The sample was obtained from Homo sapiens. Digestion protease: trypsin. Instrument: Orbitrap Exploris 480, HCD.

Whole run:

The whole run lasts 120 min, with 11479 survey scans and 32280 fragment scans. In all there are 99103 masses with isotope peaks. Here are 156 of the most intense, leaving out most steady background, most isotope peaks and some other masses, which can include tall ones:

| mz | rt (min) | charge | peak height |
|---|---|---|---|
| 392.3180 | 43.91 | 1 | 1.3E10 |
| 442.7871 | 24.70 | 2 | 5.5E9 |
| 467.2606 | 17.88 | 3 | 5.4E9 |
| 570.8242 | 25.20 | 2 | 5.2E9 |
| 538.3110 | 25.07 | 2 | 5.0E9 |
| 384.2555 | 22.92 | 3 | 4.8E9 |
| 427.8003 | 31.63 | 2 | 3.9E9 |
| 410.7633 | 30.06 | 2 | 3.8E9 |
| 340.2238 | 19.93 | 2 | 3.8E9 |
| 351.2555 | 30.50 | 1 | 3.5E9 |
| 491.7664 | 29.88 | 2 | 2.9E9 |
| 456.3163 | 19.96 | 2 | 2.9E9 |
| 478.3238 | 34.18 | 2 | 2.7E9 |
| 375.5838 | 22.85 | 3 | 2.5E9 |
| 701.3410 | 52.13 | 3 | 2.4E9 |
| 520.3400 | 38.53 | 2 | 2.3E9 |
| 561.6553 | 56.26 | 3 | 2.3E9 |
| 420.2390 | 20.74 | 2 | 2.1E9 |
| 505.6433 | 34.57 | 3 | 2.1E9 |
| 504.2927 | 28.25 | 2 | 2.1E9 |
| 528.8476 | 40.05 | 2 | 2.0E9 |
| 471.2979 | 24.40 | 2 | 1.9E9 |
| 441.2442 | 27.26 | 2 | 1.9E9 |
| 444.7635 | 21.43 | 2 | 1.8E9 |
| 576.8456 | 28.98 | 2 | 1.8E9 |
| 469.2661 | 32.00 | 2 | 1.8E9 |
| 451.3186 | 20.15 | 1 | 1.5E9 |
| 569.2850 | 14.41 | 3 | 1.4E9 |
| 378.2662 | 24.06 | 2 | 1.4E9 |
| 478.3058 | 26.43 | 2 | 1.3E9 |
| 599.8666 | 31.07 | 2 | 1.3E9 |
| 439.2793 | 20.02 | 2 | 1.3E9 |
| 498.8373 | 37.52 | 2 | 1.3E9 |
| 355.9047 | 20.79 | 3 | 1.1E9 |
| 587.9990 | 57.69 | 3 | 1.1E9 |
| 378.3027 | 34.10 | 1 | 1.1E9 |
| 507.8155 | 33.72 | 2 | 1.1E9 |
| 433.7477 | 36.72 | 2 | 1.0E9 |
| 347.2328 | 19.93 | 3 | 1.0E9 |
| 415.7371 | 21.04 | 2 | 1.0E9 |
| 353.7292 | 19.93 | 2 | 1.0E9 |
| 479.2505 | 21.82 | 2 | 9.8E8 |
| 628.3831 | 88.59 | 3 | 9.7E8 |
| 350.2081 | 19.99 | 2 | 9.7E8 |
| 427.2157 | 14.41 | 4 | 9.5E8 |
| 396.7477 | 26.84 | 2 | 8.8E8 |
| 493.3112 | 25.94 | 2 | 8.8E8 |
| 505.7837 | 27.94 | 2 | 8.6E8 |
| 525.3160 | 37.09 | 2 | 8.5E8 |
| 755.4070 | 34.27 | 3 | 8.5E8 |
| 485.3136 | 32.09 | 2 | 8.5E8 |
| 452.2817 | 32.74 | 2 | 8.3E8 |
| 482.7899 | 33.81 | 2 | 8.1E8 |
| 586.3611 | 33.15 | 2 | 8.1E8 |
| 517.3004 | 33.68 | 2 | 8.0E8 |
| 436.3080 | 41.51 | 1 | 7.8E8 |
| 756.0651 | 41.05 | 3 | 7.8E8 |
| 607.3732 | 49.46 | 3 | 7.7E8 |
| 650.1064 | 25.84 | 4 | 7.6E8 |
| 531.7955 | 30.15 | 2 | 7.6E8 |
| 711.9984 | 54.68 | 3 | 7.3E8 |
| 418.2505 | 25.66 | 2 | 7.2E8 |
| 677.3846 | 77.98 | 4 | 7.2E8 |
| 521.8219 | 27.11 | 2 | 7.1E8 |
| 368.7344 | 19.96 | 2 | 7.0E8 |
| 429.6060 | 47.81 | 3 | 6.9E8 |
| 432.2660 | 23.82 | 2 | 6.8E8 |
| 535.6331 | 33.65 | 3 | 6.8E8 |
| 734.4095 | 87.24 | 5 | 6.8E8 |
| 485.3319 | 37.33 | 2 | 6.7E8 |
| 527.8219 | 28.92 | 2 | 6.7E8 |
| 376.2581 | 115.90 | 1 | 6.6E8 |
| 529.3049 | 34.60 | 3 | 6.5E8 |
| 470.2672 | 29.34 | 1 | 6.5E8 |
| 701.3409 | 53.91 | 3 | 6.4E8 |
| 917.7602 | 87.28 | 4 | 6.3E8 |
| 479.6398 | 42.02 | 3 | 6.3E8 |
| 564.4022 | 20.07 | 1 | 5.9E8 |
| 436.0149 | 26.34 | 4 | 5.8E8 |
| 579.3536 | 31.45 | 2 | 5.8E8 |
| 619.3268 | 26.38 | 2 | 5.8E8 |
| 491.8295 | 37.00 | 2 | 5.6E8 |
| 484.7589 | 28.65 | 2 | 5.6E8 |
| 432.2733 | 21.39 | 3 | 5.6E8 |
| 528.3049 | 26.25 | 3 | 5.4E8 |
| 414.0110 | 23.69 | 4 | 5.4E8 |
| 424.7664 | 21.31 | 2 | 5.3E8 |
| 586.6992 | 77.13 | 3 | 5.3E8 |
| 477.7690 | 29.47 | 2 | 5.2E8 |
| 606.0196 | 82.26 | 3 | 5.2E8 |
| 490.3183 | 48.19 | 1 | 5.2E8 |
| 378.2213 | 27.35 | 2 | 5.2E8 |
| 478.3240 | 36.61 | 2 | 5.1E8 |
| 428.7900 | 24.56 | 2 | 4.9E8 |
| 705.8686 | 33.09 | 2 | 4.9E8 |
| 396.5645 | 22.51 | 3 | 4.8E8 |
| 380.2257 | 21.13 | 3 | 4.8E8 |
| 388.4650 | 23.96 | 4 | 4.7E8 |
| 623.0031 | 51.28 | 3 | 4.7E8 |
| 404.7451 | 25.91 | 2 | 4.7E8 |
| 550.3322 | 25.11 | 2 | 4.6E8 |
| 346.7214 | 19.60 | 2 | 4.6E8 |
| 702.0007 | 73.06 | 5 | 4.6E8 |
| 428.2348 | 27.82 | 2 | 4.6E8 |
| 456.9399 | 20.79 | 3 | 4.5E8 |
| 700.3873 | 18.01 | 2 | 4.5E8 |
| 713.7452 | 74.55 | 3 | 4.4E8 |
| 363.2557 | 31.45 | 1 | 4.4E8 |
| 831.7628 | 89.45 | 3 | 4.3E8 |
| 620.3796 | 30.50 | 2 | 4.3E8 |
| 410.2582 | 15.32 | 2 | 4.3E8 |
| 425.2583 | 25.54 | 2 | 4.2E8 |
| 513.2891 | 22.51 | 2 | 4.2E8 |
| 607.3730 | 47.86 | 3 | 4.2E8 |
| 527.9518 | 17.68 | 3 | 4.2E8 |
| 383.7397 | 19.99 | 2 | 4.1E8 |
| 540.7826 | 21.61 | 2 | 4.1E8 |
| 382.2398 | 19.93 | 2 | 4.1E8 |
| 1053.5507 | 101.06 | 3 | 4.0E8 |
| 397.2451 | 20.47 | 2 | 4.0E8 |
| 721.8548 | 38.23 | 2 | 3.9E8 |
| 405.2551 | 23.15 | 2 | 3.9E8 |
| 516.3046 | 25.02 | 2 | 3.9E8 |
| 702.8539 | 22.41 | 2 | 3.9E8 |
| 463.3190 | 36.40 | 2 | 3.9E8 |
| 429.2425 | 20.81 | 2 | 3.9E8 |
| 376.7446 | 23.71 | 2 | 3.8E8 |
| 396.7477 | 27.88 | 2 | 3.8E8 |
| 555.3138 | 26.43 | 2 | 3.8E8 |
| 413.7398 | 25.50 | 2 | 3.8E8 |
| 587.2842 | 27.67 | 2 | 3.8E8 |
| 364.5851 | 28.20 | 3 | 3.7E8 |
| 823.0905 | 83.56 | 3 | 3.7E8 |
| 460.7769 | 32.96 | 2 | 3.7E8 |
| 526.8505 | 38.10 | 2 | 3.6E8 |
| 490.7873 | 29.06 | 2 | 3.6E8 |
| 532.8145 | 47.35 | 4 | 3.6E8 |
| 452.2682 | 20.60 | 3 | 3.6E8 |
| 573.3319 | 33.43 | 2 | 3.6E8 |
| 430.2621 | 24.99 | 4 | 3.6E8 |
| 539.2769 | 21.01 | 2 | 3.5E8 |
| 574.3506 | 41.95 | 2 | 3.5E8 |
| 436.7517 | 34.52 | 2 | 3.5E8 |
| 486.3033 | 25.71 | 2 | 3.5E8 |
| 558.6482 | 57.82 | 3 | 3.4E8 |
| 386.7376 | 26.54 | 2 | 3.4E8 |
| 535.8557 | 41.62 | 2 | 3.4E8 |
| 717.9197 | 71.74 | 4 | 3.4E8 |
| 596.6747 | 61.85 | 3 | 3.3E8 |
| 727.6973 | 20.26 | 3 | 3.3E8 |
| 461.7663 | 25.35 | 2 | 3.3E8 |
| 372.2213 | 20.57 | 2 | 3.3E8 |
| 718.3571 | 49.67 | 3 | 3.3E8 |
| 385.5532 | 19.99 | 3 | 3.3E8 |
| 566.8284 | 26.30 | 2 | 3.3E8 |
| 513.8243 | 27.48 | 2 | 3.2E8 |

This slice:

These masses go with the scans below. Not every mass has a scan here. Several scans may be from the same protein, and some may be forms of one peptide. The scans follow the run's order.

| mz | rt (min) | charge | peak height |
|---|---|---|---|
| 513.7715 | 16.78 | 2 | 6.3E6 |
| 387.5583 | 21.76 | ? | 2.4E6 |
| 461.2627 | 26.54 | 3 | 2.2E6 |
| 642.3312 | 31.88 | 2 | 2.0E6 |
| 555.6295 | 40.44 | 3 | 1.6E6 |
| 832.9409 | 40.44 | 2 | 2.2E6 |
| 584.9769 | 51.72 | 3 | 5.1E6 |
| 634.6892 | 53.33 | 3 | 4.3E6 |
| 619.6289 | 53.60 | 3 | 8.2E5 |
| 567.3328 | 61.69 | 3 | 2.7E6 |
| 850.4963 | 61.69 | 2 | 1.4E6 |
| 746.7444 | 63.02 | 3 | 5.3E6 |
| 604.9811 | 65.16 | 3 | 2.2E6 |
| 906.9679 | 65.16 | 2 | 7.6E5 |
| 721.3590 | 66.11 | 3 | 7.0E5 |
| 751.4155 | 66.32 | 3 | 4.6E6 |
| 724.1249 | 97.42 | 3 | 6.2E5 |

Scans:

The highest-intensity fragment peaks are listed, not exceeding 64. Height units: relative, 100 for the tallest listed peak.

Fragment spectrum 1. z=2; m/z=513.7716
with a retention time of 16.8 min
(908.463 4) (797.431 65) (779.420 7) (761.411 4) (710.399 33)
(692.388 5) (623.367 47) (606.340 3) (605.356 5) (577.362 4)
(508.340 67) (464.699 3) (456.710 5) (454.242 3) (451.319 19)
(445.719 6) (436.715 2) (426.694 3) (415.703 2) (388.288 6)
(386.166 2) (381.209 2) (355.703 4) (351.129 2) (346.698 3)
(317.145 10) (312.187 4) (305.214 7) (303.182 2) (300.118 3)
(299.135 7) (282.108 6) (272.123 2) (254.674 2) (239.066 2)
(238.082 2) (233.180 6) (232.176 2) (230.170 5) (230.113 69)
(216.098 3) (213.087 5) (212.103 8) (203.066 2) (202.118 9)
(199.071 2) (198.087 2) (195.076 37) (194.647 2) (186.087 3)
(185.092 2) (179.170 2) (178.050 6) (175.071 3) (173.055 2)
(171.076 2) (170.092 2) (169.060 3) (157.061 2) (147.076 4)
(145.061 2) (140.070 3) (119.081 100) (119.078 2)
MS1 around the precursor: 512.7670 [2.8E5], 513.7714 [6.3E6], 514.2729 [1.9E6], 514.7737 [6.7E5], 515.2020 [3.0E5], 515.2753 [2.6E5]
Rank 1: TQSSDGK[+304.2071]
Confidence in the match: high
Source protein: Plasma kallikrein (KLKB1, P03952)
Matched peaks: 145.061 internal DG-CO, 147.076 internal SS-CO, 157.061 internal SS-H2O, 173.055 internal DG, 175.071 internal SS, 198.087 internal QS-H2O, 202.118 a2, 203.066 internal SD, 212.103 b2-H2O, 213.087 b2-NH3, 216.098 internal QS, 230.113 b2, 299.135 b3-H2O, 300.118 b3-NH3, 305.214 cleaved tag, 317.145 b3, 346.698 y4-H2O++, 355.703 y4++, 386.166 b4-H2O, 451.319 y1, 454.242 y6-H2O++, 508.340 y2, 605.356 y3-H2O, 606.340 y3-NH3, 623.367 y3, 692.388 y4-H2O, 710.399 y4, 779.420 y5-H2O, 797.431 y5, 908.463 y6-NH3

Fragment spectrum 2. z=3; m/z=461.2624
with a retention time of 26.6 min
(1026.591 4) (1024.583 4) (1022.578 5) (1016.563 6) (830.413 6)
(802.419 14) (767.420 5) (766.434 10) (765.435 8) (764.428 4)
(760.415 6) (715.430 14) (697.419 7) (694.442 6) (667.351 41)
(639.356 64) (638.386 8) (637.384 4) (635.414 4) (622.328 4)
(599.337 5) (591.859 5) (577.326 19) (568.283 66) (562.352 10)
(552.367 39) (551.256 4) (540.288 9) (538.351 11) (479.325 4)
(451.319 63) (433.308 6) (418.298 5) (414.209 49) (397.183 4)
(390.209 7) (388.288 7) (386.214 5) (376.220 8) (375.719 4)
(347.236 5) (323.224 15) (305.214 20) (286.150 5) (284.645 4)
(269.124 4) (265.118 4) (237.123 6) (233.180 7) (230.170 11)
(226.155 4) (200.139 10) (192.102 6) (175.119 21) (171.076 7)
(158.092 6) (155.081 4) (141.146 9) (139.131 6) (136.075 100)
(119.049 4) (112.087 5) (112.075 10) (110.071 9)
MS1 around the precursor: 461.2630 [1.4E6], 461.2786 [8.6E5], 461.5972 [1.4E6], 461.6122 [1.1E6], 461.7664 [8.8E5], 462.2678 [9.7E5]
Rank 1: REQPGVYTK[+304.2071]
Confidence in the match: high
Source protein: Plasma kallikrein (KLKB1, P03952)
Matched peaks: 112.087 imm(R-NH3), 136.075 imm(Y), 155.081 internal PG, 237.123 internal YT-CO, 265.118 internal YT, 269.124 b2-NH3, 284.645 b5++, 286.150 b2, 305.214 cleaved tag, 386.214 a3, 397.183 b3-NH3, 414.209 b3, 433.308 y1-H2O, 451.319 y1, 540.288 a5, 551.256 b5-NH3, 552.367 y2, 568.283 b5, 639.356 a6, 667.351 b6, 697.419 y3-H2O, 715.430 y3, 802.419 a7, 830.413 b7

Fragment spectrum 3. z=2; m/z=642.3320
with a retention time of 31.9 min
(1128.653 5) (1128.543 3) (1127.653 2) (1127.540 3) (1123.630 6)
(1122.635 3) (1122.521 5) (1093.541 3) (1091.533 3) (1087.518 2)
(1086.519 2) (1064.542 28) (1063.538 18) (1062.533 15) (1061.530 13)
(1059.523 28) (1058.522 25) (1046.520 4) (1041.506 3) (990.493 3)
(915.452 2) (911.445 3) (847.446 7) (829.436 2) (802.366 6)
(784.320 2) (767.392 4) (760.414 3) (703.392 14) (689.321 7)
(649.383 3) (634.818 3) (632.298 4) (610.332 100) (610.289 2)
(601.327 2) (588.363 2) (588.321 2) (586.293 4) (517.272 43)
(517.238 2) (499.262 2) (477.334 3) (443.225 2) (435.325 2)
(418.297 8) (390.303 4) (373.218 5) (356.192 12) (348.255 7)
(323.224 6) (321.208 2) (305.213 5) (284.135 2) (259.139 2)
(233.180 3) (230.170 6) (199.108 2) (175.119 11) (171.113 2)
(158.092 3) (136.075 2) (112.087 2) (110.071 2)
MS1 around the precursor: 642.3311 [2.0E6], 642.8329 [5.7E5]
Rank 1: [+304.2071]-LSM[+15.9949]DGSPTR
Confidence in the match: high
Source protein: Plasma kallikrein (KLKB1, P03952)
Matched peaks: 112.087 imm(R-NH3), 158.092 y1-NH3, 175.119 y1, 259.139 y5++, 305.213 cleaved tag, 356.192 y3-NH3, 373.218 y3, 390.303 a1, 418.297 b1, 443.225 y4-NH3, 477.334 a2, 499.262 y5-H2O, 517.272 y5, 588.363 b3-CH4SO, 610.332 p-CH4SO++, 632.298 y6, 703.392 b4-CH4SO, 760.414 b5-CH4SO, 767.392 b4, 802.366 y8-CH4SO, 847.446 b6-CH4SO, 911.445 b6, 990.493 b7-H2O, 1091.533 b8-H2O

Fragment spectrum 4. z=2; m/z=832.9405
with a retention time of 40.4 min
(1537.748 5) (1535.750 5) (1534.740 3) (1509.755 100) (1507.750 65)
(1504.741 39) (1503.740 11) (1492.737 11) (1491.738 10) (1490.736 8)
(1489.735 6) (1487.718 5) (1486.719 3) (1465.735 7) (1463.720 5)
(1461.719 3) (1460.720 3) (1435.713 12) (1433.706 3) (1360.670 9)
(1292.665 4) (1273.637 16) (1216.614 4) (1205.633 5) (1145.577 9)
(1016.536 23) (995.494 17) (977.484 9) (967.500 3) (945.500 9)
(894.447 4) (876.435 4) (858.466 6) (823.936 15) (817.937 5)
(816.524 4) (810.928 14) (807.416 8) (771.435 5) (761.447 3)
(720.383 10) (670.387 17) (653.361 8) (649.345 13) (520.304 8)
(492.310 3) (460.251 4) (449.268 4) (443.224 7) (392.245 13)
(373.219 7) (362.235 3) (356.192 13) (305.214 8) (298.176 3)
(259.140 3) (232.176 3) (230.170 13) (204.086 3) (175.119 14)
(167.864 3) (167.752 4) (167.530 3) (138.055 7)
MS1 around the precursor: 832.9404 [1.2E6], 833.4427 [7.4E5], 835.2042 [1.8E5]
Rank 1: [+304.2071]-SGAQ[+0.9840]ASSTPLSPTR
Confidence in the match: high
Source protein: Prelamin-A/C (LMNA, P02545)
Matched peaks: 175.119 y1, 259.140 y2-NH3, 298.176 internal PLS, 305.214 cleaved tag, 356.192 y3-NH3, 373.219 y3, 392.245 b1, 443.224 y4-NH3, 449.268 b2, 460.251 y4, 492.310 a3, 520.304 b3, 649.345 b4, 653.361 y6-NH3, 670.387 y6, 720.383 b5, 771.435 y7, 807.416 b6, 823.936 p-H2O++, 858.466 y8, 876.435 b7-H2O, 894.447 b7, 945.500 y9, 967.500 a8, 977.484 b8-H2O, 995.494 b8, 1016.536 y10, 1145.577 y11, 1205.633 b10, 1216.614 y12, 1273.637 y13, 1292.665 b11

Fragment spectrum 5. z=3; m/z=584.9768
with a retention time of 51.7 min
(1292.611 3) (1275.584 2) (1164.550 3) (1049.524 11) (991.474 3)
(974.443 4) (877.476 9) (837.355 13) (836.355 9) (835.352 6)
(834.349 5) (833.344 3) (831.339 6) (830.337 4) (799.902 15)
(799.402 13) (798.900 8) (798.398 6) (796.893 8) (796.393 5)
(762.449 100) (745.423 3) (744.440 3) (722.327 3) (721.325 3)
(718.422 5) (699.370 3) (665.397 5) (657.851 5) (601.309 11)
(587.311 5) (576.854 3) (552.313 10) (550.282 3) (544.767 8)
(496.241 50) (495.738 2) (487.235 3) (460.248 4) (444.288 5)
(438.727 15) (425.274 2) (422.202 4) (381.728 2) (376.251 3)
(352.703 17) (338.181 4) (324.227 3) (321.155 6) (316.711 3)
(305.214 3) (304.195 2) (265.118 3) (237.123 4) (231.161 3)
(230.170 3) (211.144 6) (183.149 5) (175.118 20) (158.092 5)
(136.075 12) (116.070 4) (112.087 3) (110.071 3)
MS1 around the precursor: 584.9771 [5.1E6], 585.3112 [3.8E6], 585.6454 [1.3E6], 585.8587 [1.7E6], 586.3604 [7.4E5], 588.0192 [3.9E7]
Rank 1: [+304.2071]-RQN[+0.9840]GDDPLLTYR
Confidence in the match: high
Source protein: Prelamin-A/C (LMNA, P02545)
Matched peaks: 112.087 imm(R-NH3), 136.075 imm(Y), 158.092 y1-NH3, 175.118 y1, 183.149 internal PL-CO, 211.144 internal PL, 231.161 b1++, 237.123 internal TY-CO, 265.118 internal TY, 305.214 cleaved tag, 321.155 y2-NH3, 324.227 internal PLL, 338.181 y2, 352.703 b3++, 381.728 y6++, 422.202 y3-NH3, 425.274 internal PLLT, 438.727 b5++, 487.235 b6-H2O++, 496.241 b6++, 544.767 b7++, 552.313 y4, 601.309 b8++, 657.851 b9++, 665.397 y5, 699.370 b10-H2O++, 744.440 y6-H2O, 745.423 y6-NH3, 762.449 y6, 877.476 y7, 974.443 b6-NH3, 991.474 b6, 1049.524 y9, 1164.550 y10, 1275.584 y11-NH3, 1292.611 y11

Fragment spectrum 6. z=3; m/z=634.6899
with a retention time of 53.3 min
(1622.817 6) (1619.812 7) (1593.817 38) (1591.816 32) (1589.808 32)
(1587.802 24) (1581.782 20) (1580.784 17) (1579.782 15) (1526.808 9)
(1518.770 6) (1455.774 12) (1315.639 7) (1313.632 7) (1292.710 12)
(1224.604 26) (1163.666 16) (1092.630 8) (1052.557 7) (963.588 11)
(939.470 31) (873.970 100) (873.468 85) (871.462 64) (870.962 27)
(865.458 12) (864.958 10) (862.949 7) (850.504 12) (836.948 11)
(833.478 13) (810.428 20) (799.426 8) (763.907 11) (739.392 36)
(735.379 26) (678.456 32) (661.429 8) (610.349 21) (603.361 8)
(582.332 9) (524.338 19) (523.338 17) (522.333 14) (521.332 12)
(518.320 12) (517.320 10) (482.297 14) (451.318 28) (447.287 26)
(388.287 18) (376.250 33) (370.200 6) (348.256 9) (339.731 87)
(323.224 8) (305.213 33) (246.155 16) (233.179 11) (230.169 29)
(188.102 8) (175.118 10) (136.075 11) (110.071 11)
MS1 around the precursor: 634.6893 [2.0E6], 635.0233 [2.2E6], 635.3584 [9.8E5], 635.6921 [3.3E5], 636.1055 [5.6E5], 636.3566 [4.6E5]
Rank 1: [+304.2071]-AAYEAELGDARK[+304.2071]
Confidence in the match: high
Source protein: Prelamin-A/C (LMNA, P02545)
Matched peaks: 136.075 imm(Y), 305.213 cleaved tag, 339.731 y3++, 348.256 a1, 376.250 b1, 447.287 b2, 451.318 y1, 482.297 y6++, 582.332 y8++, 610.349 b3, 661.429 y3-NH3, 678.456 y3, 739.392 b4, 763.907 y11++, 810.428 b5, 833.478 y5-NH3, 850.504 y5, 939.470 b6, 963.588 y6, 1052.557 b7, 1092.630 y7, 1163.666 y8, 1224.604 b9, 1292.710 y9, 1455.774 y10, 1526.808 y11

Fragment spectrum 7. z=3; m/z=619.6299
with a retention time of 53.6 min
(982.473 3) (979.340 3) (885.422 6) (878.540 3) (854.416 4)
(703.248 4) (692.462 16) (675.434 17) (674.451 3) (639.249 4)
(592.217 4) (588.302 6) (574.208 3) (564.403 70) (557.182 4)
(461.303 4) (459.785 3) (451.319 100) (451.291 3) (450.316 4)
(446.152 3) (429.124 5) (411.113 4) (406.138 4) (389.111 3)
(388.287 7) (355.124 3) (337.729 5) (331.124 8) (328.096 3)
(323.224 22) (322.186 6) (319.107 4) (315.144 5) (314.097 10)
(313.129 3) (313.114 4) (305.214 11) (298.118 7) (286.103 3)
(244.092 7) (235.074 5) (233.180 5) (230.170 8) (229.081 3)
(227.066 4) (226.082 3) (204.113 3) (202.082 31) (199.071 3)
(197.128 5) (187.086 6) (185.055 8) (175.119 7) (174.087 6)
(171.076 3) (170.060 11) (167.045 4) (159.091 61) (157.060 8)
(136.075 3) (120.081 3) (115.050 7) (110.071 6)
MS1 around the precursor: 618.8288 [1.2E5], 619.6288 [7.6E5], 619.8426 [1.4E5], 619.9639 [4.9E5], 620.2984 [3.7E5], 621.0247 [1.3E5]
Rank 1: SNEDQSM[+15.9949]GNWQIK[+304.2071]
Confidence in the match: high
Source protein: Prelamin-A/C (LMNA, P02545)
Matched peaks: 159.091 imm(W), 174.087 a2, 185.055 b2-NH3, 202.082 b2, 226.082 internal NE-H2O, 235.074 internal SM[+15.9949], 244.092 internal NE, 305.214 cleaved tag, 313.114 b3-H2O, 314.097 b3-NH3, 315.144 internal WQ, 319.107 internal M[+15.9949]GN, 331.124 b3, 406.138 internal SM[+15.9949]GN, 429.124 b4-NH3, 446.152 b4, 451.319 y1, 557.182 b5-NH3, 564.403 y2, 574.208 b5, 674.451 y3-H2O, 675.434 y3-NH3, 692.462 y3, 878.540 y4, 885.422 y12++, 979.340 b9

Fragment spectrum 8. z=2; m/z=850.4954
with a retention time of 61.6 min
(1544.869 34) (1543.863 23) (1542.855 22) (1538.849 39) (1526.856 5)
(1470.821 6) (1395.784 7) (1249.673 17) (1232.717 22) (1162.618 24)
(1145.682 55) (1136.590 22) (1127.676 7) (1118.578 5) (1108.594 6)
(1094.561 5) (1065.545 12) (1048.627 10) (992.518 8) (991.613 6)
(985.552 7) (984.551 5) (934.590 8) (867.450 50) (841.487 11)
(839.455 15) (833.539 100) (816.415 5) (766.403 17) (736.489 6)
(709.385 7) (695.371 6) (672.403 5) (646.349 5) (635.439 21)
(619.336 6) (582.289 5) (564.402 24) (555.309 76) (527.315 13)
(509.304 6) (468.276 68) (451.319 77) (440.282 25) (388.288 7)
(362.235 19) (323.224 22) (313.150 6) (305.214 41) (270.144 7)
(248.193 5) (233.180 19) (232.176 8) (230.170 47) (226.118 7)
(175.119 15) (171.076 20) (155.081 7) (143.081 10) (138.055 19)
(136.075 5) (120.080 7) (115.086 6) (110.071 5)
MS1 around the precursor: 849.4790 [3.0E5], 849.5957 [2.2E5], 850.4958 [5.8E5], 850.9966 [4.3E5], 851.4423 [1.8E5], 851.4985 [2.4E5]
Rank 1: [+304.2071]-YSPGGTPTAIK[+304.2071]
Confidence in the match: high
Source protein: Plasma kallikrein (KLKB1, P03952)
Matched peaks: 136.075 imm(Y), 155.081 internal PG, 270.144 internal PTA, 305.214 cleaved tag, 313.150 internal PGGT, 440.282 a1, 451.319 y1, 468.276 b1, 527.315 a2, 555.309 b2, 564.402 y2, 635.439 y3, 709.385 b4, 736.489 y4, 766.403 b5, 833.539 y5, 839.455 a6, 841.487 p-H2O++, 867.450 b6, 934.590 y6, 991.613 y7, 1048.627 y8, 1065.545 b8, 1108.594 a9, 1118.578 b9-H2O, 1127.676 y9-H2O, 1136.590 b9, 1145.682 y9, 1232.717 y10, 1249.673 b10

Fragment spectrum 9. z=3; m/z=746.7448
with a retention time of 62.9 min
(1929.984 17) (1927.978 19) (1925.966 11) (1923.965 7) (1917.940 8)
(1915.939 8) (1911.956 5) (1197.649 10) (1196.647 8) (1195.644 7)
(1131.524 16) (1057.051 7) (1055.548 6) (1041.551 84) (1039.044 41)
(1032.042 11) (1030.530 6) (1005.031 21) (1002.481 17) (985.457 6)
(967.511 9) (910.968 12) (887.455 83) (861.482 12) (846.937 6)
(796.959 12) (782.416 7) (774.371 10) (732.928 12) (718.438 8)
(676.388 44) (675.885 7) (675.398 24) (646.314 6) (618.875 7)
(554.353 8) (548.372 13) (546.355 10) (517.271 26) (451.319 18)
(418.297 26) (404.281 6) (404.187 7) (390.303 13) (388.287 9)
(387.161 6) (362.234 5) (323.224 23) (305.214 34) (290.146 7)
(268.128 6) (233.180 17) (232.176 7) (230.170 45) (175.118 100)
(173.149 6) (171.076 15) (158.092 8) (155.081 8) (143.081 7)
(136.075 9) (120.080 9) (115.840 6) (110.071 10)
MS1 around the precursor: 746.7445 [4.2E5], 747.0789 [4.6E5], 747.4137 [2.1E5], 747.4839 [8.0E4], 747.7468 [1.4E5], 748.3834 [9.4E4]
Rank 1: [+304.2071]-LQEK[+304.2071]EDLQELNDR
Confidence in the match: high
Source protein: Prelamin-A/C (LMNA, P02545)
Matched peaks: 158.092 y1-NH3, 175.118 y1, 290.146 y2, 305.214 cleaved tag, 387.161 y3-NH3, 390.303 a1, 404.187 y3, 418.297 b1, 517.271 y4, 546.355 b2, 554.353 b4++, 618.875 b5++, 646.314 y5, 675.398 b3, 676.388 b6++, 732.928 b7++, 774.371 y6, 782.416 y10++, 796.959 b8++, 846.937 y11++, 861.482 b9++, 887.455 y7, 910.968 y12++, 985.457 y8-NH3, 1002.481 y8, 1131.524 y9

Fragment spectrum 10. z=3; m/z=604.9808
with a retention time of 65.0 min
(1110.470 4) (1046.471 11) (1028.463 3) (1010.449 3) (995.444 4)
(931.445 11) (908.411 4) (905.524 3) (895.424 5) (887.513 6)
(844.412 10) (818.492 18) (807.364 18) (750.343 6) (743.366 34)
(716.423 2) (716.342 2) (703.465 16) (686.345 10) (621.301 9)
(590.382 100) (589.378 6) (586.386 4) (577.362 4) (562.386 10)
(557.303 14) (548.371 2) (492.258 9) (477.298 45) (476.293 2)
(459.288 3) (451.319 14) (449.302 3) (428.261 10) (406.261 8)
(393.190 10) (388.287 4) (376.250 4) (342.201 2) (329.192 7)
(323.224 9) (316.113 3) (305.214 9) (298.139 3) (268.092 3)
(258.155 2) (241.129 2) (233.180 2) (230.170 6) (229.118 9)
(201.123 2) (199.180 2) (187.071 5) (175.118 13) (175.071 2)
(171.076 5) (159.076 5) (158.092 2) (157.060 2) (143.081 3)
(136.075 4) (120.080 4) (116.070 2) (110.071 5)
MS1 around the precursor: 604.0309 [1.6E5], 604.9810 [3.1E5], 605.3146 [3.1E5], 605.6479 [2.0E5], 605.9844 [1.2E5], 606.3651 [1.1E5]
Rank 1: [+304.2071]-TALIN[+0.9840]STGEEVAM[+15.9949]R
Confidence in the match: high
Source protein: Prelamin-A/C (LMNA, P02545)
Matched peaks: 158.092 y1-NH3, 159.076 internal TG, 175.118 y1, 187.071 internal GE, 201.123 internal IN[+0.9840]-CO, 229.118 internal IN[+0.9840], 258.155 y2-CH4SO, 305.214 cleaved tag, 316.113 internal GEE, 329.192 y3-CH4SO, 342.201 internal LIN[+0.9840], 393.190 y3, 406.261 b1, 428.261 y4-CH4SO, 449.302 a2, 459.288 b2-H2O, 477.298 b2, 492.258 y4, 557.303 y5-CH4SO, 562.386 a3, 590.382 b3, 621.301 y5, 686.345 y6-CH4SO, 703.465 b4, 743.366 y7-CH4SO, 750.343 y6, 807.364 y7, 818.492 b5, 844.412 y8-CH4SO, 887.513 b6-H2O, 905.524 b6, 908.411 y8, 931.445 y9-CH4SO, 995.444 y9, 1046.471 y10-CH4SO, 1110.470 y10

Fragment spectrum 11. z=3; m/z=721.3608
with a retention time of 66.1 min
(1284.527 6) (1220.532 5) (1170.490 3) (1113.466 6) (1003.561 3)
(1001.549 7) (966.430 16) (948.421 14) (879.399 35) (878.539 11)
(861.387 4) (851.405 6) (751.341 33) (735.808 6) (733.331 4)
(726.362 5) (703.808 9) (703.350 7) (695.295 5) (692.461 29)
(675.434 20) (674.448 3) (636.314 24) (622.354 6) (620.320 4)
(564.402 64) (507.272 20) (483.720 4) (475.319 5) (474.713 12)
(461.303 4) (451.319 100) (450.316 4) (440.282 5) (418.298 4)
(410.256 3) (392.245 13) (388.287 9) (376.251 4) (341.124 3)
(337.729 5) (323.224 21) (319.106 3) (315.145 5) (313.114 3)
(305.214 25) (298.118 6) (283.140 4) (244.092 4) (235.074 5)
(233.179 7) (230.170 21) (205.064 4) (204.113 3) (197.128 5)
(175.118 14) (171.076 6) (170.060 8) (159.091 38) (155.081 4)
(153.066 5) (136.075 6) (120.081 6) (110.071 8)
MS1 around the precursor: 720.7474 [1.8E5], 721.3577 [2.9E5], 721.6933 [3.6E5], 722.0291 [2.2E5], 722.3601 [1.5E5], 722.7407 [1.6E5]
Relative to scan 7, this peptide measures about 305.19 Da heavier. The peaks in common include scan 7's y1, y2, y3 and y4. Shifted by that mass: that scan's b2 to 507.272, b3 to 636.314, b4 to 751.341, b5 to 879.399, b9 to 1284.527.
Rank 1: [+304.2071]-SN[+0.9840]EDQSM[+15.9949]GNWQIK[+304.2071]
Confidence in the match: high
Source protein: Prelamin-A/C (LMNA, P02545)
Matched peaks: 159.091 imm(W), 205.064 internal M[+15.9949]G, 235.074 internal SM[+15.9949], 244.092 internal DQ, 305.214 cleaved tag, 315.145 internal WQ, 319.106 internal M[+15.9949]GN, 392.245 b1, 451.319 y1, 507.272 b2, 564.402 y2, 636.314 b3, 674.448 y3-H2O, 675.434 y3-NH3, 692.461 y3, 733.331 b4-H2O, 751.341 b4, 851.405 a5, 861.387 b5-H2O, 878.539 y4, 879.399 b5, 948.421 b6-H2O, 966.430 b6, 1113.466 b7, 1170.490 b8, 1220.532 b9-CH4SO, 1284.527 b9

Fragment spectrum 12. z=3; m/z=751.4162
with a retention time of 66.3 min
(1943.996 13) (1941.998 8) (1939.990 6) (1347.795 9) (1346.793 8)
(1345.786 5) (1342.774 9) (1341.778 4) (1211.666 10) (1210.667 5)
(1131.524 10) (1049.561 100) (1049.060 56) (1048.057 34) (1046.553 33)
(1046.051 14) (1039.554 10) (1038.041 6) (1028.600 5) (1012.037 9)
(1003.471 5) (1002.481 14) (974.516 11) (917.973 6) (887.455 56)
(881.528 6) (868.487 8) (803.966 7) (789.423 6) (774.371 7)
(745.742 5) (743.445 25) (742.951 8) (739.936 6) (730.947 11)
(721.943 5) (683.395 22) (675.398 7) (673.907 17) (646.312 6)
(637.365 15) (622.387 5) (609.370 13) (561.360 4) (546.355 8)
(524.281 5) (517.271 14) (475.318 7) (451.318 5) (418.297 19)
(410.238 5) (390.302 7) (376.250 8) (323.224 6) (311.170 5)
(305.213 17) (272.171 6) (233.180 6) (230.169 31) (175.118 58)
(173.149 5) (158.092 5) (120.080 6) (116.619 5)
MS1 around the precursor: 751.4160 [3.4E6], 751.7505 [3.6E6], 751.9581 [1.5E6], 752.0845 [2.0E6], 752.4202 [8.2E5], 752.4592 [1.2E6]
Relative to scan 9, the neutral mass is about 14.01 Da heavier. Recurring here: scan 9's b2, y1, y4, y5, y6, y7, y8 and y9. Moved by the same mass, divided by the ion's charge: that scan's b4++ to 561.360, b6++ to 683.395, b7++ to 739.936, b8++ to 803.966, b9++ to 868.487.
Rank 1: [+304.2071]-LQE[+14.0157]K[+304.2071]EDLQELNDR
Confidence in the match: low
Close rivals: [+304.2071]-LQEK[+304.2071]E[+14.0157]DLQELNDR (very low)
Source protein: Prelamin-A/C (LMNA, P02545)
Matched peaks for the first candidate: 158.092 y1-NH3, 175.118 y1, 305.213 cleaved tag, 390.302 a1, 418.297 b1, 517.271 y4, 546.355 b2, 561.360 b4++, 646.312 y5, 683.395 b6++, 739.936 b7++, 745.742 p-NH3+++, 774.371 y6, 803.966 b8++, 868.487 b9++, 887.455 y7, 917.973 y12++, 1002.481 y8, 1039.554 b12++, 1131.524 y9

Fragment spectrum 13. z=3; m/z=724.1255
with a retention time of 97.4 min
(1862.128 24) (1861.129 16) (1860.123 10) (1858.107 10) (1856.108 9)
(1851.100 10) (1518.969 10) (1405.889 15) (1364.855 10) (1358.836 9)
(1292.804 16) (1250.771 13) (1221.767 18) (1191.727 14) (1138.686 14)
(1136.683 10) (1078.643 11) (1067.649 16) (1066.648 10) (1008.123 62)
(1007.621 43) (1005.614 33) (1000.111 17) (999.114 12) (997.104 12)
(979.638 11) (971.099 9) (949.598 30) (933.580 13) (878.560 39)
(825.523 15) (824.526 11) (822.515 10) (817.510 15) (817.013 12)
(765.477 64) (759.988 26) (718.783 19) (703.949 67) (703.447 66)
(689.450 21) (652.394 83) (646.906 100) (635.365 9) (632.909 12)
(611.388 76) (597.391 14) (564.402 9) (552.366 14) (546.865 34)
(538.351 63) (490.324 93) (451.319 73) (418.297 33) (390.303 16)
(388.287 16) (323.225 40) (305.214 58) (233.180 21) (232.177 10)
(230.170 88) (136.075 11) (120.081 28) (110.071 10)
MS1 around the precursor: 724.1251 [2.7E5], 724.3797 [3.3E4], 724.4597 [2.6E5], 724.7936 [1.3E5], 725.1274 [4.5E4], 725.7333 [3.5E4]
Rank 1: unassigned

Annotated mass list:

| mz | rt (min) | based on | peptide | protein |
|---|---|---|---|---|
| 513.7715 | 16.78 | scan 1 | TQSSDGK[+304.2071] | KLKB1 |
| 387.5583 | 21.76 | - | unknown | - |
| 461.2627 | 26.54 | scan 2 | REQPGVYTK[+304.2071] | KLKB1 |
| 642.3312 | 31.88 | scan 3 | [+304.2071]-LSM[+15.9949]DGSPTR | KLKB1 |
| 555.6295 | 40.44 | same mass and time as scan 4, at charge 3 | [+304.2071]-SGAQ[+0.9840]ASSTPLSPTR | LMNA |
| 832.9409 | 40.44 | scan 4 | [+304.2071]-SGAQ[+0.9840]ASSTPLSPTR | LMNA |
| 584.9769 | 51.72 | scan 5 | [+304.2071]-RQN[+0.9840]GDDPLLTYR | LMNA |
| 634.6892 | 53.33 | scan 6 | [+304.2071]-AAYEAELGDARK[+304.2071] | LMNA |
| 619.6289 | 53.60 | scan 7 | SNEDQSM[+15.9949]GNWQIK[+304.2071] | LMNA |
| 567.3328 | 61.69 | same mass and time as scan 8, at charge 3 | [+304.2071]-YSPGGTPTAIK[+304.2071] | KLKB1 |
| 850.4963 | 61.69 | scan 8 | [+304.2071]-YSPGGTPTAIK[+304.2071] | KLKB1 |
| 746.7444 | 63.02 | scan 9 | [+304.2071]-LQEK[+304.2071]EDLQELNDR | LMNA |
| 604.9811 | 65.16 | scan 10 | [+304.2071]-TALIN[+0.9840]STGEEVAM[+15.9949]R | LMNA |
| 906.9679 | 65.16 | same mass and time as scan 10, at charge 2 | [+304.2071]-TALIN[+0.9840]STGEEVAM[+15.9949]R | LMNA |
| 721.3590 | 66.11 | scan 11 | [+304.2071]-SN[+0.9840]EDQSM[+15.9949]GNWQIK[+304.2071] | LMNA |
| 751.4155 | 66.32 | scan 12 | [+304.2071]-LQE[+14.0157]K[+304.2071]EDLQELNDR (site uncertain) | LMNA |
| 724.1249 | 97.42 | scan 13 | unknown | - |

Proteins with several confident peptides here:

- Scans 1, 2, 3 and 8: 4 peptides of Plasma kallikrein (KLKB1, P03952). These scans cover residues 170-180, 351-359, 605-613 and 625-631 of its 638 residues.
- Scans 4, 5, 6, 7, 9, 10, 11 and 12: 6 peptides of Prelamin-A/C (LMNA, P02545). These scans cover residues 12-25, 29-41, 79-90, 458-482 and 528-541 of its 664 residues.